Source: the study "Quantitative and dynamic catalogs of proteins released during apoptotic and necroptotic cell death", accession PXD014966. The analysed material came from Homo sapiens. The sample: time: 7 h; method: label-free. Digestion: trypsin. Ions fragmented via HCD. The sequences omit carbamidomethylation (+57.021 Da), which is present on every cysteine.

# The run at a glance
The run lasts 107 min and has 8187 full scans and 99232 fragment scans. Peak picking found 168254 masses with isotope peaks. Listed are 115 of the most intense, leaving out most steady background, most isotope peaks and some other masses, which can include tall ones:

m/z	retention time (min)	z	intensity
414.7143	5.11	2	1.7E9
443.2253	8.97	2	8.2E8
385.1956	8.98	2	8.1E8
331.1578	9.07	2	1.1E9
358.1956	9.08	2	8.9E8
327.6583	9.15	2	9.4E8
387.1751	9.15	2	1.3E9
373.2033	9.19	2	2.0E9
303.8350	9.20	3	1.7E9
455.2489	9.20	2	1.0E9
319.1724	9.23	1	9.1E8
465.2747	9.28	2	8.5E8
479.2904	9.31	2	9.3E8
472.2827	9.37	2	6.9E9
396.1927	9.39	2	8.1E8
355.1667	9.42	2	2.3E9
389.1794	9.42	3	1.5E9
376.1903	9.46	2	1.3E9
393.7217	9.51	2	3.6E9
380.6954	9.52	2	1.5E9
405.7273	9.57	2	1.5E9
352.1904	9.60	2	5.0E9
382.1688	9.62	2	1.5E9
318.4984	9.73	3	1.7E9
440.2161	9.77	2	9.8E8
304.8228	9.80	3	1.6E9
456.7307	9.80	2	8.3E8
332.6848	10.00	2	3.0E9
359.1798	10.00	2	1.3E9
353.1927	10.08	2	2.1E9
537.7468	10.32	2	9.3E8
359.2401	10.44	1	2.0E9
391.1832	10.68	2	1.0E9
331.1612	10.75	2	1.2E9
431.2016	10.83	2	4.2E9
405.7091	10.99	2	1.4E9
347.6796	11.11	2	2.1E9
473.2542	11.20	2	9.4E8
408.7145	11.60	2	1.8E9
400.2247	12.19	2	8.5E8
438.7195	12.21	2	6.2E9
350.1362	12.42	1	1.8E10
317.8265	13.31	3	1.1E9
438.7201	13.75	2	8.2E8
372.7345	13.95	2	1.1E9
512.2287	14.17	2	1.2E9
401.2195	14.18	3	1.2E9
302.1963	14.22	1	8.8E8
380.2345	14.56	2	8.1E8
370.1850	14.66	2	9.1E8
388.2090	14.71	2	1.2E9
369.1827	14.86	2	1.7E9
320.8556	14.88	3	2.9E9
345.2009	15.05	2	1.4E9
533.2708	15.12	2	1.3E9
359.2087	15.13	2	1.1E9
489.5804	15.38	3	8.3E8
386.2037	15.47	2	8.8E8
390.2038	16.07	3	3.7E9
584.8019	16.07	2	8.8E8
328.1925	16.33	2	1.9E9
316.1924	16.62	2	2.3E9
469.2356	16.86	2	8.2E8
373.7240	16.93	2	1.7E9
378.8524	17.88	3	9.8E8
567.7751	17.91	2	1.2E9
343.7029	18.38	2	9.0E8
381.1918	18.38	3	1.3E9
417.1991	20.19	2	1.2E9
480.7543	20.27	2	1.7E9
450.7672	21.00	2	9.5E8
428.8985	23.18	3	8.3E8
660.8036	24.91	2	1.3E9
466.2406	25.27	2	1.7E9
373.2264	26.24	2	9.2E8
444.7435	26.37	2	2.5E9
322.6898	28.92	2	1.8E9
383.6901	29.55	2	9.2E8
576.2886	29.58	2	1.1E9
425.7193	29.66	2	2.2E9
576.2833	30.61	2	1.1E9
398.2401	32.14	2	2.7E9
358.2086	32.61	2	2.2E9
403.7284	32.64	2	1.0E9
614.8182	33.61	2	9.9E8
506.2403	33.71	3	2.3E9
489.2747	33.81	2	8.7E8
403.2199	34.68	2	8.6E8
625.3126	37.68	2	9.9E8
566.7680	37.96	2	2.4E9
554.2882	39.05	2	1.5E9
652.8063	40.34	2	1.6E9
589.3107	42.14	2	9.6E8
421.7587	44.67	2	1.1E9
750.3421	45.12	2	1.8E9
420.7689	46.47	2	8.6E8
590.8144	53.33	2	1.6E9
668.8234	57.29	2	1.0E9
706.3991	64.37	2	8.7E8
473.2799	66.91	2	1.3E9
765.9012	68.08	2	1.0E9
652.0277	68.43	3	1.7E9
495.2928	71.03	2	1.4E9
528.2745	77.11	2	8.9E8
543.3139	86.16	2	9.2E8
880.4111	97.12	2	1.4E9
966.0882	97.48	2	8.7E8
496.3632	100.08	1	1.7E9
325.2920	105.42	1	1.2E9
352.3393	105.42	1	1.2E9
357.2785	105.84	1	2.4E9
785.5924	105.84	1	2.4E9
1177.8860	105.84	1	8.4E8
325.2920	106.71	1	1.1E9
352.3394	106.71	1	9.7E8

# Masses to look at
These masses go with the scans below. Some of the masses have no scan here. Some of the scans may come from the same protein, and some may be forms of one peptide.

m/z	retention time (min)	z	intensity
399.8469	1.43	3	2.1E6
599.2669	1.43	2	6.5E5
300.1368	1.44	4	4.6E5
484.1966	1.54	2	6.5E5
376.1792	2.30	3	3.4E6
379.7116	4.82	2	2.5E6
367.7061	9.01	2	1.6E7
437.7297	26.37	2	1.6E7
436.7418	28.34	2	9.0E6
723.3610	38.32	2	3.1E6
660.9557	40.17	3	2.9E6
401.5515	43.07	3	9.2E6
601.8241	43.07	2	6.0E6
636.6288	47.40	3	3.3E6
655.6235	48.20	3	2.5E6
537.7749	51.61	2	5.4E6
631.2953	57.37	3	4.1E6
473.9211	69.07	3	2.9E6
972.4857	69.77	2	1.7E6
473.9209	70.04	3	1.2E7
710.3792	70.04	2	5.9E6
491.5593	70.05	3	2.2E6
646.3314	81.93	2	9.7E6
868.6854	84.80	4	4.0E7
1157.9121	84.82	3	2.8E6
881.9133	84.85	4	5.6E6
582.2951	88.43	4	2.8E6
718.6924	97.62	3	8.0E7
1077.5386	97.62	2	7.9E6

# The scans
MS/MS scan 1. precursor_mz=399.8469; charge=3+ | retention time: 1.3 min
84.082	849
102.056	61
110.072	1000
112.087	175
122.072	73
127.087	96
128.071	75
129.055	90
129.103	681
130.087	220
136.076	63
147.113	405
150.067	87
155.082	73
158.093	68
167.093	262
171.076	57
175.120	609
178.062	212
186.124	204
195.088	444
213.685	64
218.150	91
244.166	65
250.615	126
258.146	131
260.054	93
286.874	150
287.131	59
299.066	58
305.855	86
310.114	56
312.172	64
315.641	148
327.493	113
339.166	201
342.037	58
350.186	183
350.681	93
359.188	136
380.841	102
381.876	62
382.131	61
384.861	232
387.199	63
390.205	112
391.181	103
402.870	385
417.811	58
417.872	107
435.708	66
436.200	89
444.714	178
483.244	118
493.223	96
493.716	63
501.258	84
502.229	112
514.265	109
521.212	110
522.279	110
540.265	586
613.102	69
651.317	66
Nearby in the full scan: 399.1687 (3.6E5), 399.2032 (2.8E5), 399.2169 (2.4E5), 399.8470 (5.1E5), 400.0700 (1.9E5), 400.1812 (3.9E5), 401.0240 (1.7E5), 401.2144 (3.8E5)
Matched peaks:
110.072: immonium H
112.087: immonium R-NH3
158.093: y1-NH3
167.093: a2
175.120: y1
195.088: b2
310.114: b3
339.166: y7(2+)
380.841: y12(3+)
436.200: y10-NH3(2+)
444.714: y10(2+)
483.244: y5
493.223: y11-H2O(2+)
493.716: y11-NH3(2+)
502.229: y11(2+)
521.212: b6
540.265: y6
Proposed sequence: GHDGPGHGGGGHR - very strong, 99%
From: Serine/threonine-protein phosphatase 1 regulatory subunit 10 (PPP1R10, Q96QC0)

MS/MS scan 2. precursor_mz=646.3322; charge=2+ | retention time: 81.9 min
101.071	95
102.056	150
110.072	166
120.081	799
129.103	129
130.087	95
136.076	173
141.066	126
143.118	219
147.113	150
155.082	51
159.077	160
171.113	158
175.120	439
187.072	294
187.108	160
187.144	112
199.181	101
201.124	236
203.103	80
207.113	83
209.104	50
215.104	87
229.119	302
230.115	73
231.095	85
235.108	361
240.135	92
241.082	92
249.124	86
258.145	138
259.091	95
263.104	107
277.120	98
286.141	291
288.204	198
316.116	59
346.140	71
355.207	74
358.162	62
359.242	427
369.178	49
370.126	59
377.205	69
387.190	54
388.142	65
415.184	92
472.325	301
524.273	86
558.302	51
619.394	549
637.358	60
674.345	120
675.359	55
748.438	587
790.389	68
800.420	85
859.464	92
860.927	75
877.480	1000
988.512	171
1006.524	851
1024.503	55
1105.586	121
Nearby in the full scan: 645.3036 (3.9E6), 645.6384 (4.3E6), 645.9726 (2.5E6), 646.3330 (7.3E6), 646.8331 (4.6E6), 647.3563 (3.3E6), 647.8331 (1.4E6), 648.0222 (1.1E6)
Matched peaks:
102.056: immonium E
120.081: immonium F
159.077: a2
175.120: y1
187.072: b2
187.108: internal-DV-CO
201.124: internal-VE-CO
215.104: internal-DV
229.119: internal-VE
241.082: internal-EE-H2O
249.124: internal-EF-CO
258.145: a3
259.091: internal-EE
277.120: internal-EF
286.141: b3
288.204: y2
358.162: internal-VEE
359.242: y3
387.190: a4
415.184: b4
472.325: y4
619.394: y5
748.438: y6
859.464: y7-H2O
877.480: y7
988.512: y8-H2O
1006.524: y8
1105.586: y9
Proposed sequence: ADVEEEFLALR - very strong, 99%
From: Proliferation marker protein Ki-67 (MKI67, P46013)

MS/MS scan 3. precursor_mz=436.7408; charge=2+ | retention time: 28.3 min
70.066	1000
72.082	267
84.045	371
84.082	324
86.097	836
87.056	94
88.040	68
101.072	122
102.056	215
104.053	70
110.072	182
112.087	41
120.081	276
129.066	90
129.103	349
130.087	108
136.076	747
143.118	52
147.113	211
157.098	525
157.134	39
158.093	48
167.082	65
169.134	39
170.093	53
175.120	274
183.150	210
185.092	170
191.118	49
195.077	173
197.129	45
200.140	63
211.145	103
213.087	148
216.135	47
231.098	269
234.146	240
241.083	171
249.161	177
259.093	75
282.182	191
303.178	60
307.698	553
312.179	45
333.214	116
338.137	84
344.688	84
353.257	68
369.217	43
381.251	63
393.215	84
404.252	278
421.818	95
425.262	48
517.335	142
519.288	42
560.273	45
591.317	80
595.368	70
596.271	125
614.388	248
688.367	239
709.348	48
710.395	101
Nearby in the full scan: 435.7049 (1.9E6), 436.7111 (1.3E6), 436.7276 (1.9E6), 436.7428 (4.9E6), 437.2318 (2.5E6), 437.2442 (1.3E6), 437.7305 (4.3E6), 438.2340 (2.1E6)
Matched peaks:
70.066: immonium P
72.082: immonium V
84.045: immonium E-H2O
84.082: immonium K-NH3
86.097: immonium L/I
102.056: a1
129.103: y1-H2O
130.087: y1-NH3
147.113: y1
183.150: internal-PL-CO
211.145: internal-PL
216.135: y2-H2O
231.098: a2
234.146: y2
241.083: b2-H2O
259.093: b2
282.182: internal-PLA
307.698: y6(2+)
333.214: y3
338.137: b3-H2O
381.251: internal-PLAV
404.252: y4
517.335: y5
614.388: y6
Proposed sequence: EEPLAVSK - very strong, 99%
From: Proliferation marker protein Ki-67 (MKI67, P46013)

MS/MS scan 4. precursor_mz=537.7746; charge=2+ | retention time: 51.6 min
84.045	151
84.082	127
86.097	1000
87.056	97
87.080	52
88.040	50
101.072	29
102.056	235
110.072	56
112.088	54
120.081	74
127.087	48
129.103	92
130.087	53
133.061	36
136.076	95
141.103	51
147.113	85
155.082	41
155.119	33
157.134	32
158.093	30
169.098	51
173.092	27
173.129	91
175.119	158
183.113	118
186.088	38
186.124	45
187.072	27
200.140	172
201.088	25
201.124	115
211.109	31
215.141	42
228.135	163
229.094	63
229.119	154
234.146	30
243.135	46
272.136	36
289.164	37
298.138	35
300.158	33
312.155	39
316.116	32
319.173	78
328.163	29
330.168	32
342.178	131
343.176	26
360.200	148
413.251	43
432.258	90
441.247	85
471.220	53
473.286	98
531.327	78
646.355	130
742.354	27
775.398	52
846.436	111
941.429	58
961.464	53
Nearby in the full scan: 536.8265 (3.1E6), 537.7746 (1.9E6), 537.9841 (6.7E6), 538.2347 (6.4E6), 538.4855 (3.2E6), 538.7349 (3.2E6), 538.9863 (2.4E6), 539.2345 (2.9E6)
Matched peaks:
84.045: immonium E-H2O
86.097: immonium L/I
88.040: immonium D
102.056: immonium E
112.088: immonium R-NH3
158.093: y1-NH3
175.119: y1
201.124: a2
211.109: b2-H2O
229.119: b2
300.158: b3
316.116: internal-DAE
319.173: y3
432.258: y4
531.327: y5
646.355: y6
775.398: y7
846.436: y8
961.464: y9
Proposed sequence: LDAEDVIGSR - very strong, 99%
From: Proliferation marker protein Ki-67 (MKI67, P46013)

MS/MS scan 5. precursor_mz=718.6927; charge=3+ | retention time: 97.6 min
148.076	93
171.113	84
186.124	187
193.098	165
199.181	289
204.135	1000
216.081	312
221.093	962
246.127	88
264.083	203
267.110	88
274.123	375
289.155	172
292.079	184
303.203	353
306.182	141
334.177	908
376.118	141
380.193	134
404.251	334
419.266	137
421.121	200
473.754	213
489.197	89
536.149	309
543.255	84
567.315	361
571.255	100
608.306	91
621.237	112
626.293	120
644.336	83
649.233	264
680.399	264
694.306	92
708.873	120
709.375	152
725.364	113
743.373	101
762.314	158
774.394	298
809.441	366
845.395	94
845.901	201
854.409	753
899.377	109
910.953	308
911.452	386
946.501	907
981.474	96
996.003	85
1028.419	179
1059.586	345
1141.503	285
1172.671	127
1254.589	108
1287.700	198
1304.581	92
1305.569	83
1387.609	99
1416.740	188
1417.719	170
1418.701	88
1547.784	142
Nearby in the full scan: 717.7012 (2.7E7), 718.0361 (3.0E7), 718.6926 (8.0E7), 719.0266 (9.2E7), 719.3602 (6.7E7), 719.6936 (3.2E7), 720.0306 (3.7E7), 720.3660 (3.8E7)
Matched peaks:
171.113: internal-GI
186.124: y2-H2O
193.098: a2
204.135: y2
221.093: b2
246.127: internal-IC-CO
264.083: internal-CM-CO
267.110: internal-HE
274.123: internal-IC
292.079: internal-CM
303.203: y3
306.182: a3
334.177: b3
376.118: internal-MED
380.193: internal-IHE
404.251: y4
421.121: internal-CME
473.754: y8(2+)
536.149: internal-CMED
543.255: internal-HEIY
567.315: y5
680.399: y6
708.873: y12(2+)
709.375: y12(2+) M+1
774.394: y13(2+)
809.441: y7
845.901: y14-NH3(2+)
854.409: y14(2+)
910.953: y15(2+)
911.452: y15(2+) M+1
946.501: y8
996.003: y17(2+)
1059.586: y9
1172.671: y10
1287.700: y11
1416.740: y12
1547.784: y13
Proposed sequence: YGIICMEDLIHEIYTVGK - very strong, 99%
From: Large ribosomal subunit protein uL30 (RPL7, P18124)

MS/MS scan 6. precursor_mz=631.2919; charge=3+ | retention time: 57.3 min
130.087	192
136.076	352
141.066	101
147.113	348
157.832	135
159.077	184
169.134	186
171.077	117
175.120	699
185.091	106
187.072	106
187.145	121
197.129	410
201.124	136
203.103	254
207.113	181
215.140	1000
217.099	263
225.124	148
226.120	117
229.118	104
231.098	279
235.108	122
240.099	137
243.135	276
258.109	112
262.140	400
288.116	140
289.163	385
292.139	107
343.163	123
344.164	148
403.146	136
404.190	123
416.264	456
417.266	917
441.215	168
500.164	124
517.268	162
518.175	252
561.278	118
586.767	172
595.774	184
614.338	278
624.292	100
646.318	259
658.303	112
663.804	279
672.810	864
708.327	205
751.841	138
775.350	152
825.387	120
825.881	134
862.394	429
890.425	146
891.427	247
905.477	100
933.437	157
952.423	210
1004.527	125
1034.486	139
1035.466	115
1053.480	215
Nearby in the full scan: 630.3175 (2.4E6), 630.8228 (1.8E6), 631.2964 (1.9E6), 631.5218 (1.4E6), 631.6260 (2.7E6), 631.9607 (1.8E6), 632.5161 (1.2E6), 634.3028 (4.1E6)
Matched peaks:
130.087: y1-NH3
147.113: y1
215.140: a2
225.124: b2-H2O
226.120: internal-APG
243.135: b2
262.140: y2
292.139: internal-PGH
586.767: y10-H2O(2+)
595.774: y10(2+)
624.292: y11(2+)
663.804: y12-H2O(2+)
672.810: y12(2+)
708.327: y13(2+)
751.841: y14(2+)
825.387: y15(2+)
952.423: y8
1035.466: y9-H2O
1053.480: y9
Proposed sequence: ELFSAPGHTEESMTIDK - strong, 90%
From: Proliferation marker protein Ki-67 (MKI67, P46013)
Probable co-eluting peptide: TESPATAAETASEELDNR/3 at m/z 631.29, with y1 175.120, b2 231.098, y2 289.163, y3 404.190, y5 646.318, b7 658.303, y7 862.394

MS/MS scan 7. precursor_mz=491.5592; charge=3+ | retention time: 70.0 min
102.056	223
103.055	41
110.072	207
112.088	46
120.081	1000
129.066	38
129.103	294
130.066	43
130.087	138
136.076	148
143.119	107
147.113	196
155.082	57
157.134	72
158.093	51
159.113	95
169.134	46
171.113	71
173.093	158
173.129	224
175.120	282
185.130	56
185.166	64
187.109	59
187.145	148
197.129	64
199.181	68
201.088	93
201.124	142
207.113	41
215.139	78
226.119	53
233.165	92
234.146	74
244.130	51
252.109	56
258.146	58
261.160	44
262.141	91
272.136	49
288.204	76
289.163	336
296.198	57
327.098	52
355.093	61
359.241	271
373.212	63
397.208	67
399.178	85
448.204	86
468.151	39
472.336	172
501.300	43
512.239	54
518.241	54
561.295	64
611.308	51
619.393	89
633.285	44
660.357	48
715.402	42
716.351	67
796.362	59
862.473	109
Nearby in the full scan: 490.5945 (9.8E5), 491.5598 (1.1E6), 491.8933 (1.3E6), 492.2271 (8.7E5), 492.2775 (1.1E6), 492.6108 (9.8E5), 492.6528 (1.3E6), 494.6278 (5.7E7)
Matched peaks:
102.056: immonium E
112.088: immonium R-NH3
120.081: immonium F
158.093: y1-NH3
175.120: y1
288.204: y2
359.241: y3
619.393: y5
Proposed sequence: KADVEEEFLALR with an iron(III) ion in place of three protons (+52.911 Da); the site is not settled - weak, 40%
From: Proliferation marker protein Ki-67 (MKI67, P46013), if the peptide is right

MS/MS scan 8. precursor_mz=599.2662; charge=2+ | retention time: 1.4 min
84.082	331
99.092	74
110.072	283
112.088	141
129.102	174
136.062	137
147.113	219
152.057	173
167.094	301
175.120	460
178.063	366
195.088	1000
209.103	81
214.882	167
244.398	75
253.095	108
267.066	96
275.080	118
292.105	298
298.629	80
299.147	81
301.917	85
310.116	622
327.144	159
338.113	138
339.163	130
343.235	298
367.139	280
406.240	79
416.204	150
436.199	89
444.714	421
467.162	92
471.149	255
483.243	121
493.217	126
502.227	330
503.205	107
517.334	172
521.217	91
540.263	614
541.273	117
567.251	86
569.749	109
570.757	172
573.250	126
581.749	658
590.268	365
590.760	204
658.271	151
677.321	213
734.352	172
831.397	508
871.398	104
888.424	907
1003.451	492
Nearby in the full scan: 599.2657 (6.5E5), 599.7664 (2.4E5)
Same neutral mass as scan 1, at another charge and at about the same time. Shared peaks include that scan's b3, b6, y1, y5, y6, y7(2+), y10(2+) and y11(2+).
Matched peaks:
110.072: immonium H
112.088: immonium R-NH3
167.094: a2
175.120: y1
195.088: b2
253.095: internal-HD
292.105: b3-H2O
310.116: b3
339.163: y7(2+)
367.139: b4
416.204: y9(2+)
436.199: y10-NH3(2+)
444.714: y10(2+)
483.243: y5
493.217: y11-H2O(2+)
502.227: y11(2+)
503.205: b6-H2O
521.217: b6
540.263: y6
570.757: y12(2+)
590.268: precursor-H2O(2+)
590.760: precursor-NH3(2+)
658.271: b7
677.321: y7
734.352: y8
831.397: y9
871.398: y10-NH3
888.424: y10
1003.451: y11
Proposed sequence: GHDGPGHGGGGHR - very strong, 99%
From: Serine/threonine-protein phosphatase 1 regulatory subunit 10 (PPP1R10, Q96QC0)

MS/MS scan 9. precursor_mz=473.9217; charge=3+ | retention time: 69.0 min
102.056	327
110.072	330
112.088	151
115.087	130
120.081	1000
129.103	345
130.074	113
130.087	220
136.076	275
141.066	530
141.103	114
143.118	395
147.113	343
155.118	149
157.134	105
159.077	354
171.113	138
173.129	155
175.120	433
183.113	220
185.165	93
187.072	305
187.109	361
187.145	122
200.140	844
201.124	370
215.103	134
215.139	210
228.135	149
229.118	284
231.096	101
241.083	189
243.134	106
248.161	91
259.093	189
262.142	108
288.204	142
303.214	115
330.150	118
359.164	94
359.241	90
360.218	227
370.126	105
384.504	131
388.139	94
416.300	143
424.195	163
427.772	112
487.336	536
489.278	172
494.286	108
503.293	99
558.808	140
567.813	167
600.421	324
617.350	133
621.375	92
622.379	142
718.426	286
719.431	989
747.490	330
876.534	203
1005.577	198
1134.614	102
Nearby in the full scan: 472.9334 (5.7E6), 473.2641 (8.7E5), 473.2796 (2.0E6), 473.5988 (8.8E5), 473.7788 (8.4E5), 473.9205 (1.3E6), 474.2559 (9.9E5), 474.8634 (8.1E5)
Relative to scan 2, the neutral mass is about 128.09 Da heavier. Recurring here: that scan's b2. Moved by the same mass: scan 2's y1 to 303.214 (y2 here), y2 to 416.300 (y3 here), y3 to 487.336 (y4 here), y4 to 600.421 (y5 here), y5 to 747.490 (y6 here).
Matched peaks:
102.056: immonium E
112.088: immonium R-NH3
120.081: immonium F
129.103: y1-H2O
130.087: y1-NH3
147.113: y1
159.077: a2
187.072: b2
200.140: y3-NH3(2+)
303.214: y2
370.126: internal-EEE-H2O
388.139: internal-EEE
416.300: y3
487.336: y4
494.286: y8-H2O(2+)
503.293: y8(2+)
558.808: y9-H2O(2+)
567.813: y9(2+)
600.421: y5
617.350: y10(2+)
747.490: y6
876.534: y7
1005.577: y8
1134.614: y9
Proposed sequence: ADVEEEFLALRK - very strong, 99%
From: Proliferation marker protein Ki-67 (MKI67, P46013)

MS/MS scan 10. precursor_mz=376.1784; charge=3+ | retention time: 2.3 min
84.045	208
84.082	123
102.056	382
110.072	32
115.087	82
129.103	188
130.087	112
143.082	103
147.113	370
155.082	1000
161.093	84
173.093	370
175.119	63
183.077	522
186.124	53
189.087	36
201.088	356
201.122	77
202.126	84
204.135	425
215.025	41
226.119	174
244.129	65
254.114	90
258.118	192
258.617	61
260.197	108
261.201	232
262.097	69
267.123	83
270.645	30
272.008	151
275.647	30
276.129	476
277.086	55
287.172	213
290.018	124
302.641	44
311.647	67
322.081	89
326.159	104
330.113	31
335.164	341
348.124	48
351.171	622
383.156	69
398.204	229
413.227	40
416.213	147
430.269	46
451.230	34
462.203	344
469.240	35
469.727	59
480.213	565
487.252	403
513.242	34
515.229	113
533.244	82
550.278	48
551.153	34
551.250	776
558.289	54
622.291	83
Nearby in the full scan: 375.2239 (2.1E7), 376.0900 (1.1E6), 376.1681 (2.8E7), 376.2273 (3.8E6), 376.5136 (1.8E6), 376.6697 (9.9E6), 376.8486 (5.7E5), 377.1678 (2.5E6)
Matched peaks:
84.045: immonium E-H2O
102.056: immonium E
110.072: immonium H
161.093: a2
175.119: y1
189.087: b2
275.647: y4(2+)
413.227: y3
469.727: y8(2+)
513.242: y9(2+)
Proposed sequence: TSGETTHTHR - strong, 90%
From: Proliferation marker protein Ki-67 (MKI67, P46013)

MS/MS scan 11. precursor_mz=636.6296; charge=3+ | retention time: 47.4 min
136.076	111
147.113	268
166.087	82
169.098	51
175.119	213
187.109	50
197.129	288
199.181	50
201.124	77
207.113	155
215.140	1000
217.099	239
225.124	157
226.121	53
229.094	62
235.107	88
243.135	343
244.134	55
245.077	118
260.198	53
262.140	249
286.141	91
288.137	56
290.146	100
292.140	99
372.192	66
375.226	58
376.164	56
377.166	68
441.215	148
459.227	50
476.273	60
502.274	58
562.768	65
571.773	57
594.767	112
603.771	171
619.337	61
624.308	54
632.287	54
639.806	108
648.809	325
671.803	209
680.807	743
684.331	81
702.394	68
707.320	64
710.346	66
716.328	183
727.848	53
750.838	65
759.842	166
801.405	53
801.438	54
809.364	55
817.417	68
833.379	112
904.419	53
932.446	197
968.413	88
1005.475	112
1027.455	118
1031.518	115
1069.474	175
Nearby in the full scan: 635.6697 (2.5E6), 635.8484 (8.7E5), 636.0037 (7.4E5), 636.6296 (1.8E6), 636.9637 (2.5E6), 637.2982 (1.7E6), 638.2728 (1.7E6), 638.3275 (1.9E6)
Compared with scan 6, the neutral mass is about 16.01 Da heavier. The peaks in common include that scan's b2, y1 and y2. Moved by the same mass, divided by the ion's charge: that scan's y10(2+) to 603.771, y11(2+) to 632.287, y12(2+) to 680.807, y13(2+) to 716.328, y14(2+) to 759.842.
Matched peaks:
147.113: y1
169.098: internal-AP
207.113: internal-FS-CO
215.140: a2
217.099: internal-FS-H2O
225.124: b2-H2O
226.121: internal-APG
235.107: internal-FS
243.135: b2
262.140: y2
292.140: internal-PGH
372.192: b3-H2O
375.226: y3
459.227: b4-H2O
476.273: y4
571.773: y10-CH4SO(2+)
594.767: y10-H2O(2+)
603.771: y10(2+)
632.287: y11(2+)
648.809: y12-CH4SO(2+)
671.803: y12-H2O(2+)
680.807: y12(2+)
684.331: b7-H2O
707.320: y13-H2O(2+)
710.346: y6
716.328: y13(2+)
727.848: y14-CH4SO(2+)
750.838: y14-H2O(2+)
759.842: y14(2+)
833.379: y15(2+)
1005.475: y9-CH4SO
Proposed sequence: ELFSAPGHTEESM(ox)TIDK - very strong, 99%
From: Proliferation marker protein Ki-67 (MKI67, P46013)

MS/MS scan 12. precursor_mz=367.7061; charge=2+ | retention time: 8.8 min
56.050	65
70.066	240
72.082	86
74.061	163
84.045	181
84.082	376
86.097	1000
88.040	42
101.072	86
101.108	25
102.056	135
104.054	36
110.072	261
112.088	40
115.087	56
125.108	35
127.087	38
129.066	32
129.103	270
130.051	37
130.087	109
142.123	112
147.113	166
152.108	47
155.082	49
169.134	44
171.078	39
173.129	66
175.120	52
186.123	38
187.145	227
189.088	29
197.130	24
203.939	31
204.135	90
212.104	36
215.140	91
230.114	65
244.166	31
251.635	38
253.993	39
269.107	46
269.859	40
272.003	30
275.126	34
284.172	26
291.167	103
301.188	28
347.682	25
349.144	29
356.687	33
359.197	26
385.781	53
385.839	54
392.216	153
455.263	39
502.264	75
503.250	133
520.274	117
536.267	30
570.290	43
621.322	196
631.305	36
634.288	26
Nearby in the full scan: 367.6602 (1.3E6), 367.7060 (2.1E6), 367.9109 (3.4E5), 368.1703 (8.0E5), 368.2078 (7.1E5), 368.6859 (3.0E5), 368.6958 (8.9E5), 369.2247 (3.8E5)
Matched peaks:
74.061: immonium T
84.045: immonium Q-NH3
84.082: immonium K-NH3
86.097: immonium L/I
101.072: immonium Q
101.108: immonium K
129.103: y1-H2O
130.087: y1-NH3
147.113: y1
171.078: internal-TS-H2O
186.123: y2-H2O
187.145: a2
189.088: internal-TS
197.130: b2-H2O
204.135: y2
212.104: internal-TQ-H2O
215.140: b2
230.114: internal-TQ
251.635: y5-H2O(2+)
291.167: y3
359.197: precursor-NH3(2+)
392.216: y4
502.264: y5-H2O
503.250: y5-NH3
520.274: y5
570.290: b6-H2O
621.322: y6
Proposed sequence: LTQTSGK - very strong, 99%
From: Proliferation marker protein Ki-67 (MKI67, P46013)

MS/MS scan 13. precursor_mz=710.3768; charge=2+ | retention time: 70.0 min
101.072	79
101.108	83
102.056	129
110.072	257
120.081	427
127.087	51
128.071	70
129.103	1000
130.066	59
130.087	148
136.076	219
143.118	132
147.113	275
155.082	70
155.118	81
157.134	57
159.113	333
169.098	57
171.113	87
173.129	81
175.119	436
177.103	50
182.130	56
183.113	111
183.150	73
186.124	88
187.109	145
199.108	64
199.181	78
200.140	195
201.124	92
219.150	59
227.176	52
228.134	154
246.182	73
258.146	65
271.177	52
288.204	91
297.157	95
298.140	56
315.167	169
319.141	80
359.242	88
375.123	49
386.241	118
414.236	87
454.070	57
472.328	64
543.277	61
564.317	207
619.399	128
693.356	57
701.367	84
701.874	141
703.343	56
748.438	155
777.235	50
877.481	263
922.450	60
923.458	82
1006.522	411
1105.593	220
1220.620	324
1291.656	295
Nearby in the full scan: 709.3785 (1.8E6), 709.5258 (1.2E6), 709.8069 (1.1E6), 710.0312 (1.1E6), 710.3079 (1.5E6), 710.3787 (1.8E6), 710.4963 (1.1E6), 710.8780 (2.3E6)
Relative to scan 2, this peptide measures about 128.09 Da heavier. Recurring here: scan 2's y2, y3, y4, y5, y6, y7, y8 and y9. Moved by the same mass: that scan's b2 to 315.167 (b3 here), b3 to 414.236 (b4 here), b4 to 543.277 (b5 here).
Matched peaks:
101.108: a1
102.056: immonium E
120.081: immonium F
175.119: y1
182.130: b2-H2O
183.113: b2-NH3
200.140: b2
271.177: y2-NH3
288.204: y2
297.157: b3-H2O
298.140: b3-NH3
315.167: b3
359.242: y3
386.241: a4
414.236: b4
472.328: y4
543.277: b5
619.399: y5
701.874: precursor-NH3(2+)
748.438: y6
877.481: y7
1006.522: y8
1105.593: y9
1220.620: y10
1291.656: y11
Proposed sequence: KADVEEEFLALR - very strong, 99%
From: Proliferation marker protein Ki-67 (MKI67, P46013)

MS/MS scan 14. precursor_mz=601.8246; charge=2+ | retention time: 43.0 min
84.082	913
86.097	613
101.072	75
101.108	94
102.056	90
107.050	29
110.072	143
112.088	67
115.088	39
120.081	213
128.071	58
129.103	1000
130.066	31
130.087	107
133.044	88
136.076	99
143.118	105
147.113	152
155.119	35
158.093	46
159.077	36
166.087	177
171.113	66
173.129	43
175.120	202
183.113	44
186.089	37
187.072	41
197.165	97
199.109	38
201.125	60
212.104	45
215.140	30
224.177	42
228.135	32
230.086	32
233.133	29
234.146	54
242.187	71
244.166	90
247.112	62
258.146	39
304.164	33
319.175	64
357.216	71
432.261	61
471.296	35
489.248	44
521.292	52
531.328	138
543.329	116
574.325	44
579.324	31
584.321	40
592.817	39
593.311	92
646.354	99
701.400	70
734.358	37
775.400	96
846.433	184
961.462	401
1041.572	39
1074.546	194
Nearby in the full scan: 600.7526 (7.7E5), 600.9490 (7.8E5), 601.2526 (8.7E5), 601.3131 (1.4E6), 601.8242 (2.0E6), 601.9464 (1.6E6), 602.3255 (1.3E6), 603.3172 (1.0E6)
Relative to scan 4, the neutral mass is about 128.10 Da heavier. Shared peaks include scan 4's y1, y3, y4, y5, y6, y7, y8 and y9. Moved by the same mass: that scan's b2 to 357.216 (b3 here).
Matched peaks:
84.082: immonium K-NH3
86.097: immonium L/I
101.108: a1
102.056: immonium E
112.088: immonium R-NH3
158.093: y1-NH3
175.120: y1
224.177: b2-H2O
242.187: b2
258.146: internal-IGS
319.175: y3
357.216: b3
432.261: y4
531.328: y5
592.817: precursor-H2O(2+)
593.311: precursor-NH3(2+)
646.354: y6
775.400: y7
846.433: y8
961.462: y9
1074.546: y10
Proposed sequence: KLDAEDVIGSR - very strong, 99%
From: Proliferation marker protein Ki-67 (MKI67, P46013)

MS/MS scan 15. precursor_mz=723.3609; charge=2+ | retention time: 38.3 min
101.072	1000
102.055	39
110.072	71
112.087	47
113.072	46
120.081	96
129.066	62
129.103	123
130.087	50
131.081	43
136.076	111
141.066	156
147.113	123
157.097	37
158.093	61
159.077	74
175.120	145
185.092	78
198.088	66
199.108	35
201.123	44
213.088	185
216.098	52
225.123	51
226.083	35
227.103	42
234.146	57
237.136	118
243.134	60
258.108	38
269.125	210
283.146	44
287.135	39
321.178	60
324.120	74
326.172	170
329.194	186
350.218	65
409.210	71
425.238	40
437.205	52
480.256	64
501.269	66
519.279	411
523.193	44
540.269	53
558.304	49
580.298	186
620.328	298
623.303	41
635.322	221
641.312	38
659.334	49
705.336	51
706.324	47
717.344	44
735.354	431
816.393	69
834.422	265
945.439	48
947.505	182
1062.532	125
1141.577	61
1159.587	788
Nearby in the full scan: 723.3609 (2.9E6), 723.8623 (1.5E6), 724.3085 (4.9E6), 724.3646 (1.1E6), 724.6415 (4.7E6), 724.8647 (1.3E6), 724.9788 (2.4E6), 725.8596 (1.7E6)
Matched peaks:
101.072: immonium Q
129.103: y1-H2O
130.087: y1-NH3
131.081: a2
141.066: b2-H2O
147.113: y1
159.077: b2
185.092: internal-PD-CO
198.088: internal-SQ-H2O
199.108: internal-TP
213.088: internal-PD
216.098: internal-SQ
234.146: y2
269.125: b3-H2O
287.135: b3
321.178: y3
326.172: internal-PDL
425.238: internal-PDLV
501.269: y5-H2O
519.279: y5
540.269: internal-PDLVD
580.298: y11(2+)
620.328: y6
635.322: y12-H2O(2+)
641.312: internal-PDLVDT
717.344: y7-H2O
735.354: y7
834.422: y8
947.505: y9
1062.532: y10
1141.577: y11-H2O
1159.587: y11
Proposed sequence: ASQPDLVDTPTSSK - very strong, 99%
From: Proliferation marker protein Ki-67 (MKI67, P46013)

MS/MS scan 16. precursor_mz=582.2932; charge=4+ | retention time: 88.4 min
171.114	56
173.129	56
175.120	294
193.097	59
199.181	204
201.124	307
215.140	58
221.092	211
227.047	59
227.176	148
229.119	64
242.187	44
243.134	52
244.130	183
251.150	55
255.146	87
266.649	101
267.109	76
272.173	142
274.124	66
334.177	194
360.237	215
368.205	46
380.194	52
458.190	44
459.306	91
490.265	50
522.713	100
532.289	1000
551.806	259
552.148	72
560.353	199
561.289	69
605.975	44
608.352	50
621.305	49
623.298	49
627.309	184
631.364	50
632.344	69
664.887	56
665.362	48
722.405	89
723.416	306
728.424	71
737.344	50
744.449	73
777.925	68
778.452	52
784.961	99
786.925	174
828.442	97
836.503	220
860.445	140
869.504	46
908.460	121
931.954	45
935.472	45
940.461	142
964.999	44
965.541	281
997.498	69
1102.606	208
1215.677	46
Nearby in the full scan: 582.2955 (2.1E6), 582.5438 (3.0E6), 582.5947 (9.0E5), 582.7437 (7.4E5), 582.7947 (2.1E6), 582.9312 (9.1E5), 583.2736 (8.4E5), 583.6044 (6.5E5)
Against scan 5, the neutral mass is about 172.09 Da heavier. The peaks in common include that scan's b2 and b3. Moved by the same mass, divided by the ion's charge: that scan's y13(2+) to 860.445 (y14(2+) here), y14(2+) to 940.461 (y15(2+) here).
Matched peaks:
171.114: internal-GI
173.129: internal-TV-CO
175.120: y1
193.097: a2
199.181: internal-II-CO
201.124: internal-TV
215.140: internal-EI-CO
221.092: b2
227.176: internal-II
229.119: internal-DL
243.134: internal-EI
251.150: internal-IH
267.109: internal-HE
274.124: internal-IC
334.177: b3
360.237: y3
368.205: y9(3+)
380.194: internal-IHE
459.306: y4
551.806: y9(2+)
552.148: internal-CM(ox)ED
560.353: y5
608.352: y10(2+)
627.309: y15(3+)
664.887: y11(2+)
722.405: y12(2+)
723.416: y6
777.925: y13-H2O(2+)
786.925: y13(2+)
828.442: y14-CH4SO(2+)
836.503: y7
860.445: y14(2+)
908.460: y15-CH4SO(2+)
931.954: y15-NH3(2+)
940.461: y15(2+)
965.541: y8
1102.606: y9
1215.677: y10
Proposed sequence: YGIICM(ox)EDLIHEIYTVGKR - very strong, 99%
From: Large ribosomal subunit protein uL30 (RPL7, P18124)

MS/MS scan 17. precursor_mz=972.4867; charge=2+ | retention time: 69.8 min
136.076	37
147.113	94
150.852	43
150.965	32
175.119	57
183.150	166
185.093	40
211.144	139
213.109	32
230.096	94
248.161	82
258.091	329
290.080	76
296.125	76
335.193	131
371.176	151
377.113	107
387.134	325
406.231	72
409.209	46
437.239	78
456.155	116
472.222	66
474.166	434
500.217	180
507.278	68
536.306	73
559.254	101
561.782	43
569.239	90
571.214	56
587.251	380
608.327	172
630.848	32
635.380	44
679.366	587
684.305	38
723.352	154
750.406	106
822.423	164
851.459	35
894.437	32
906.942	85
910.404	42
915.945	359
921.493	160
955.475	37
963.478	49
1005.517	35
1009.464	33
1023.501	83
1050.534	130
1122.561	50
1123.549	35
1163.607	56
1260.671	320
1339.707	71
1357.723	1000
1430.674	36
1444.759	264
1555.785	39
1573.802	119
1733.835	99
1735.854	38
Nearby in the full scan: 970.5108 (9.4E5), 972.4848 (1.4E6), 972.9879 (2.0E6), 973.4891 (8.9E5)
Matched peaks:
147.113: y1
183.150: a2
185.093: internal-SP
211.144: b2
230.096: internal-PC-CO
248.161: y2
258.091: internal-PC
290.080: internal-CE
335.193: y3
371.176: b3
377.113: internal-CES
387.134: internal-PCE
406.231: y4
437.239: internal-PPLE
472.222: a4
474.166: internal-PCES
500.217: b4
507.278: y5
536.306: internal-PPLEV
559.254: a5
569.239: b5-H2O
587.251: b5
608.327: y6
635.380: internal-PPLEVV
679.366: y13(2+)
684.305: b6
723.352: y7
822.423: y8
894.437: b8
906.942: y17-H2O(2+)
915.945: y17(2+)
921.493: y9
963.478: precursor-H2O(2+)
1050.534: y10
1122.561: b10
1260.671: y12
1339.707: y13-H2O
1357.723: y13
1444.759: y14
1555.785: y15-H2O
1573.802: y15
1733.835: y16
Proposed sequence: IPCESPPLEVVDTTASTK - very strong, 99%
From: Proliferation marker protein Ki-67 (MKI67, P46013)

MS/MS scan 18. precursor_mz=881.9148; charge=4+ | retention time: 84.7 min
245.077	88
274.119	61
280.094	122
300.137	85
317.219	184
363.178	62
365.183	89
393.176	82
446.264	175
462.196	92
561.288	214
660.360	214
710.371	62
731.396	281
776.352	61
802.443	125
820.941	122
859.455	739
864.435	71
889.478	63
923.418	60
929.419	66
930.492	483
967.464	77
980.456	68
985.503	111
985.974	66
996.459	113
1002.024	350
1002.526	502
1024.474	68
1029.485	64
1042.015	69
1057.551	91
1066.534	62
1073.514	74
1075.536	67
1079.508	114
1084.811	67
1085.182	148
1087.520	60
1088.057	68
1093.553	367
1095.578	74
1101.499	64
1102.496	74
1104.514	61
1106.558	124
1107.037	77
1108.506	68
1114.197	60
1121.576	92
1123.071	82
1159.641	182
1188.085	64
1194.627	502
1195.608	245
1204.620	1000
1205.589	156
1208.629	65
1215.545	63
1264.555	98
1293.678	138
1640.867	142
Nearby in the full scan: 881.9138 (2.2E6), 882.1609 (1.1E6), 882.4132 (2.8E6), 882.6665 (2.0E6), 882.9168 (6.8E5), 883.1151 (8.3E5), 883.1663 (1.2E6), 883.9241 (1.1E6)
Matched peaks:
245.077: internal-DE
274.119: b2
317.219: y3
363.178: internal-PQH
393.176: internal-TYAG
446.264: y4
561.288: y5
660.360: y6
710.371: internal-PQHPLH
731.396: y7
802.443: y8
820.941: y16(2+)
859.455: y9
889.478: y17(2+)
930.492: y10
1002.024: y19(2+)
1002.526: y19(2+) M+1
1057.551: y20-NH3(2+)
1075.536: y11-H2O
1093.553: y11
1121.576: y21-H2O(2+)
1188.085: y22(2+)
1293.678: y13
1640.867: y16
Proposed sequence: WSGPLSLQEVDEQPQHPLHVTYAGAAVDELGK with an iron(III) ion in place of three protons (+52.911 Da); the site is not settled - weak, 40%
From: Phosphatidylethanolamine-binding protein 1 (PEBP1, P30086), if the peptide is right

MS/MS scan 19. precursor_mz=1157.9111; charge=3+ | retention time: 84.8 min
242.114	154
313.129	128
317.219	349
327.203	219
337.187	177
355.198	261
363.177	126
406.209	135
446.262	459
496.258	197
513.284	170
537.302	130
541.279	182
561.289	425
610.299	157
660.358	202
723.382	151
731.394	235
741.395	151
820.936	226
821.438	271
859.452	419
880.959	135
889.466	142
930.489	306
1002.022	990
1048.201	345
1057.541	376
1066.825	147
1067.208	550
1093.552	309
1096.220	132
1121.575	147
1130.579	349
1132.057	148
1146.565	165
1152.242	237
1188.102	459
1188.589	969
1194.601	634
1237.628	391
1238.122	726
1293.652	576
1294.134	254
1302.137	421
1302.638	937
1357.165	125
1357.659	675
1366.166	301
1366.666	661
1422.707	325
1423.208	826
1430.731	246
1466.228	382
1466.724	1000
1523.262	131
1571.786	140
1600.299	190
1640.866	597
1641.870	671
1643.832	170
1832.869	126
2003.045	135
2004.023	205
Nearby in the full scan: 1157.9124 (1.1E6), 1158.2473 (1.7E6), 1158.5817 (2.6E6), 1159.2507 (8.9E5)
Matched peaks:
242.114: internal-SGP
313.129: b3-H2O
317.219: y3
355.198: internal-SGPL
363.177: internal-PQH
446.262: y4
513.284: a5
541.279: b5
561.289: y5
610.299: b6-H2O
660.358: y6
723.382: b7-H2O
731.394: y7
741.395: b7
820.936: y16(2+)
821.438: y16(2+) M+1
859.452: y9
880.959: y17-NH3(2+)
889.466: y17(2+)
930.489: y10
1002.022: y19(2+)
1057.541: y20-NH3(2+)
1093.552: y11
1121.575: y21-H2O(2+)
1130.579: y21(2+)
1152.242: precursor-NH3(3+)
1194.601: y12
1237.628: y23(2+)
1238.122: y23(2+) M+1
1302.137: y24(2+)
1302.638: y24(2+) M+1
1357.165: y25-H2O(2+)
1357.659: y25-NH3(2+)
1366.166: y25(2+)
1366.666: y25(2+) M+1
1422.707: y26(2+)
1423.208: y26(2+) M+1
1430.731: y14
1466.228: y27(2+)
1466.724: y27(2+) M+1
1640.866: y16
1641.870: y16 M+1
2003.045: y19
Proposed sequence: WSGPLSLQEVDEQPQHPLHVTYAGAAVDELGK - very strong, 99%
From: Phosphatidylethanolamine-binding protein 1 (PEBP1, P30086)

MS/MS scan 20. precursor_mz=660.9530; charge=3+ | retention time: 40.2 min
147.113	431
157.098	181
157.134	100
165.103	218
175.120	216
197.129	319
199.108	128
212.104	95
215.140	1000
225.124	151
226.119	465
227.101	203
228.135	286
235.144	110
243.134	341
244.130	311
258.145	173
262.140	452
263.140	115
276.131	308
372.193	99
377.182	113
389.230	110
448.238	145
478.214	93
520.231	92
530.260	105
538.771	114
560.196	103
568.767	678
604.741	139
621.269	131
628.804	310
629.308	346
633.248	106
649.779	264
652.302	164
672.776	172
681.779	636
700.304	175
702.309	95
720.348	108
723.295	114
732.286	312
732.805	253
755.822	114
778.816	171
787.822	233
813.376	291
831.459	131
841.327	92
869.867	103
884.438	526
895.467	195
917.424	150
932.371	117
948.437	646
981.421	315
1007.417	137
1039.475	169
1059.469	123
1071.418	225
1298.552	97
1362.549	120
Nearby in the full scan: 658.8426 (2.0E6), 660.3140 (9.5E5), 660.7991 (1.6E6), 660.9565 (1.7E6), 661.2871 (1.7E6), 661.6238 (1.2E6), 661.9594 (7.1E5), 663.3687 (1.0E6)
Matched peaks:
147.113: y1
215.140: a2
225.124: b2-H2O
243.134: b2
244.130: y2-H2O
262.140: y2
372.193: b3-H2O
377.182: internal-FQT
478.214: y4
604.741: y10(2+)
633.248: y11(2+)
649.779: y12-CH4SO(2+)
672.776: y12-H2O(2+)
681.779: y12(2+)
723.295: y13-H2O(2+)
787.822: y14-NH3(2+)
841.327: y7
869.867: y15(2+)
1007.417: y9-CH4SO
1071.418: y9
1298.552: y12-CH4SO
1362.549: y12
Proposed sequence: ELFQTPGHTEESM(ox)TDDK - very strong, 99%
From: Proliferation marker protein Ki-67 (MKI67, P46013)

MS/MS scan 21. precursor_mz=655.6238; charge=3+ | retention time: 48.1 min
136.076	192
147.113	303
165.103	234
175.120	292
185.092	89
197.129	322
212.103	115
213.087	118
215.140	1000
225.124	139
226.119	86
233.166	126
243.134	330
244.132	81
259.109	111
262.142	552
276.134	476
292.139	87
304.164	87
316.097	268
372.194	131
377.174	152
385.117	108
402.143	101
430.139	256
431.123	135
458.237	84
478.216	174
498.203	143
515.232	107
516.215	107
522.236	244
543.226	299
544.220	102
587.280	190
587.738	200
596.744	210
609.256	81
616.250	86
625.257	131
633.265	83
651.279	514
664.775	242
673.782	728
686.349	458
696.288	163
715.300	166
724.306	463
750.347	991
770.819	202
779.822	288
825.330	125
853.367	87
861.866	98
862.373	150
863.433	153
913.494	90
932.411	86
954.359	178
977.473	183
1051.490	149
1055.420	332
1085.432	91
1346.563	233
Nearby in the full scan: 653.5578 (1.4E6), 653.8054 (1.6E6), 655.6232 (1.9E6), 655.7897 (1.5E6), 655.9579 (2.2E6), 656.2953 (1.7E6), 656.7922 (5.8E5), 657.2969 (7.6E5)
Compared with scan 20, the neutral mass is about 15.99 Da lighter. Shared peaks include that scan's b2, y1, y2 and y4. Shifted by that mass, divided by the ion's charge: that scan's y7 to 825.330, y9 to 1055.420, y10(2+) to 596.744, y11(2+) to 625.257, y12 to 1346.563.
Matched peaks:
147.113: y1
215.140: a2
225.124: b2-H2O
243.134: b2
244.132: y2-H2O
262.142: y2
276.134: internal-FQ
292.139: internal-PGH
372.194: b3-H2O
478.216: y4
587.738: y10-H2O(2+)
596.744: y10(2+)
609.256: y5
616.250: y11-H2O(2+)
625.257: y11(2+)
664.775: y12-H2O(2+)
673.782: y12(2+)
696.288: y6
715.300: y13-H2O(2+)
724.306: y13(2+)
779.822: y14-NH3(2+)
825.330: y7
861.866: y15(2+)
862.373: y15(2+) M+1
1055.420: y9
1346.563: y12
Proposed sequence: ELFQTPGHTEESMTDDK - very strong, 99%
From: Proliferation marker protein Ki-67 (MKI67, P46013)
Probable co-eluting peptide: EGM(ox)NIVEAM(ox)ER/2 at m/z 655.79, with y1 175.120, y2 304.164, y4 522.236, y5 651.279, y6 750.347, y7 863.433, y8 977.473

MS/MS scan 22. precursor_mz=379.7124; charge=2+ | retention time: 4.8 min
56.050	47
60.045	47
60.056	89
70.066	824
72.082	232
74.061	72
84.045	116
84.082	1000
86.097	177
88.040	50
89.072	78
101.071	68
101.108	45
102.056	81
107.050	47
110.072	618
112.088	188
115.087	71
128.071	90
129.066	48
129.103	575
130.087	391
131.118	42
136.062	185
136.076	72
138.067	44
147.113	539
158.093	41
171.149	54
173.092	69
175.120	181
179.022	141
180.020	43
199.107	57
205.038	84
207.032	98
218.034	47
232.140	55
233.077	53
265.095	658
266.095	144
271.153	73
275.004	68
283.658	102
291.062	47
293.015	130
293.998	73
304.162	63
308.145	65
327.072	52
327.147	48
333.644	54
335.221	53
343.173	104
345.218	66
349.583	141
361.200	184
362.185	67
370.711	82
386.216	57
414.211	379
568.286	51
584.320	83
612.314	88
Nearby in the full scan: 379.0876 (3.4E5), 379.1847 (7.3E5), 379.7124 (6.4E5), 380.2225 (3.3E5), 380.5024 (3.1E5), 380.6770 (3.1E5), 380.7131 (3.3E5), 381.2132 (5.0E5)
Matched peaks:
70.066: immonium P
74.061: immonium T
84.045: immonium E-H2O
84.082: immonium K-NH3
101.108: immonium K
102.056: immonium E
112.088: immonium R-NH3
129.103: y1-H2O
130.087: y1-NH3
147.113: y1
343.173: b3
345.218: y3
370.711: precursor-H2O(2+)
386.216: a4
414.211: b4
584.320: a6
612.314: b6
Proposed sequence: RGEAPTK - strong, 90%
From: Proliferation marker protein Ki-67 (MKI67, P46013)

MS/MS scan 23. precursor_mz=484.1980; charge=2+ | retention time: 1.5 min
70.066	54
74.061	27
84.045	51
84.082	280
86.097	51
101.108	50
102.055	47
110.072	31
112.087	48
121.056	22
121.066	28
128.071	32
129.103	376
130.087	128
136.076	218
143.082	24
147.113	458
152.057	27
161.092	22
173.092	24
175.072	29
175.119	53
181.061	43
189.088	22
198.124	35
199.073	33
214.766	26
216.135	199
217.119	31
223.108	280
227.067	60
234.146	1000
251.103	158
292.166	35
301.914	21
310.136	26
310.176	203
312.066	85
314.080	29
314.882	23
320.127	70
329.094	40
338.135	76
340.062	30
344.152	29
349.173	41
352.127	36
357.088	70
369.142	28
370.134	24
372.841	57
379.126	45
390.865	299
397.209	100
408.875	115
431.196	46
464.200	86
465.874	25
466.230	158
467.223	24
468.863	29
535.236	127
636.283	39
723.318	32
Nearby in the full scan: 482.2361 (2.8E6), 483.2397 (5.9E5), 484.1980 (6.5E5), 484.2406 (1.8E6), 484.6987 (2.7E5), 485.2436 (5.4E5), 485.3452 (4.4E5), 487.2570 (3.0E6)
Matched peaks:
74.061: immonium T
84.045: immonium E-H2O
84.082: immonium K-NH3
101.108: immonium K
102.055: a1
129.103: y1-H2O
130.087: y1-NH3
147.113: y1
216.135: y2-H2O
217.119: y2-NH3
227.067: b2-H2O
234.146: y2
310.136: y6-NH3(2+)
349.173: y3
464.200: y4
535.236: y5
636.283: y6
723.318: y7
Proposed sequence: EDSTADDSK - very strong, 99%
From: Proliferation marker protein Ki-67 (MKI67, P46013)

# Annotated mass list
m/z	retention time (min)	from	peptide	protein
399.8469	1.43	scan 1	GHDGPGHGGGGHR	PPP1R10
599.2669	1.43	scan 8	GHDGPGHGGGGHR	PPP1R10
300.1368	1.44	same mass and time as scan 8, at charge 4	GHDGPGHGGGGHR	PPP1R10
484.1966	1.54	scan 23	EDSTADDSK	MKI67
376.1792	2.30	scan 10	TSGETTHTHR	MKI67
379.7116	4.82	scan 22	RGEAPTK	MKI67
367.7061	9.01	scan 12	LTQTSGK	MKI67
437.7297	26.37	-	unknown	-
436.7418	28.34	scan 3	EEPLAVSK	MKI67
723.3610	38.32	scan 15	ASQPDLVDTPTSSK	MKI67
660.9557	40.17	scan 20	ELFQTPGHTEESM(ox)TDDK	MKI67
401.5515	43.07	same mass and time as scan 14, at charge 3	KLDAEDVIGSR	MKI67
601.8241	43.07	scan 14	KLDAEDVIGSR	MKI67
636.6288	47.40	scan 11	ELFSAPGHTEESM(ox)TIDK	MKI67
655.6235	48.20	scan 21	ELFQTPGHTEESMTDDK	MKI67
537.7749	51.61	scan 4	LDAEDVIGSR	MKI67
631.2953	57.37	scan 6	ELFSAPGHTEESMTIDK	MKI67
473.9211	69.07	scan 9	ADVEEEFLALRK	MKI67
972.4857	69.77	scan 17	IPCESPPLEVVDTTASTK	MKI67
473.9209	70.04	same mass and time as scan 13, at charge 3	KADVEEEFLALR	MKI67
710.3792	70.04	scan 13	KADVEEEFLALR	MKI67
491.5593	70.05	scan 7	KADVEEEFLALR and an iron(III) ion in place of three protons (+52.911 Da), position not fixed by the fragments (only a guess)	MKI67, if the peptide is right
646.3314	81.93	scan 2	ADVEEEFLALR	MKI67
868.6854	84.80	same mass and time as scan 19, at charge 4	WSGPLSLQEVDEQPQHPLHVTYAGAAVDELGK	PEBP1
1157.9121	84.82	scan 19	WSGPLSLQEVDEQPQHPLHVTYAGAAVDELGK	PEBP1
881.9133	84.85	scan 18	WSGPLSLQEVDEQPQHPLHVTYAGAAVDELGK with an iron(III) ion in place of three protons (+52.911 Da) (unlocalised) (only a guess)	PEBP1, if the peptide is right
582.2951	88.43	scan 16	YGIICM(ox)EDLIHEIYTVGKR	RPL7
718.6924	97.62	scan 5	YGIICMEDLIHEIYTVGK	RPL7
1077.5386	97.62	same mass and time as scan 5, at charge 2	YGIICMEDLIHEIYTVGK	RPL7

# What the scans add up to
- Scans 2, 3, 4, 6, 9, 10, 11, 12, 13, 14, 15, 17, 20, 21, 22 and 23: 14 peptides of Proliferation marker protein Ki-67 (MKI67, P46013). These scans cover residues 164-172, 529-535, 1047-1056, 1153-1165, 1739-1752, 1959-1975, 2018-2024, 2493-2500, 2564-2580, 2704-2721 and 2892-2902 of its 3256 residues. Scan 7 may belong here too.
- Scans 5 and 16: 2 peptides of Large ribosomal subunit protein uL30 (RPL7, P18124). These scans cover residues 182-200 of its 248 residues.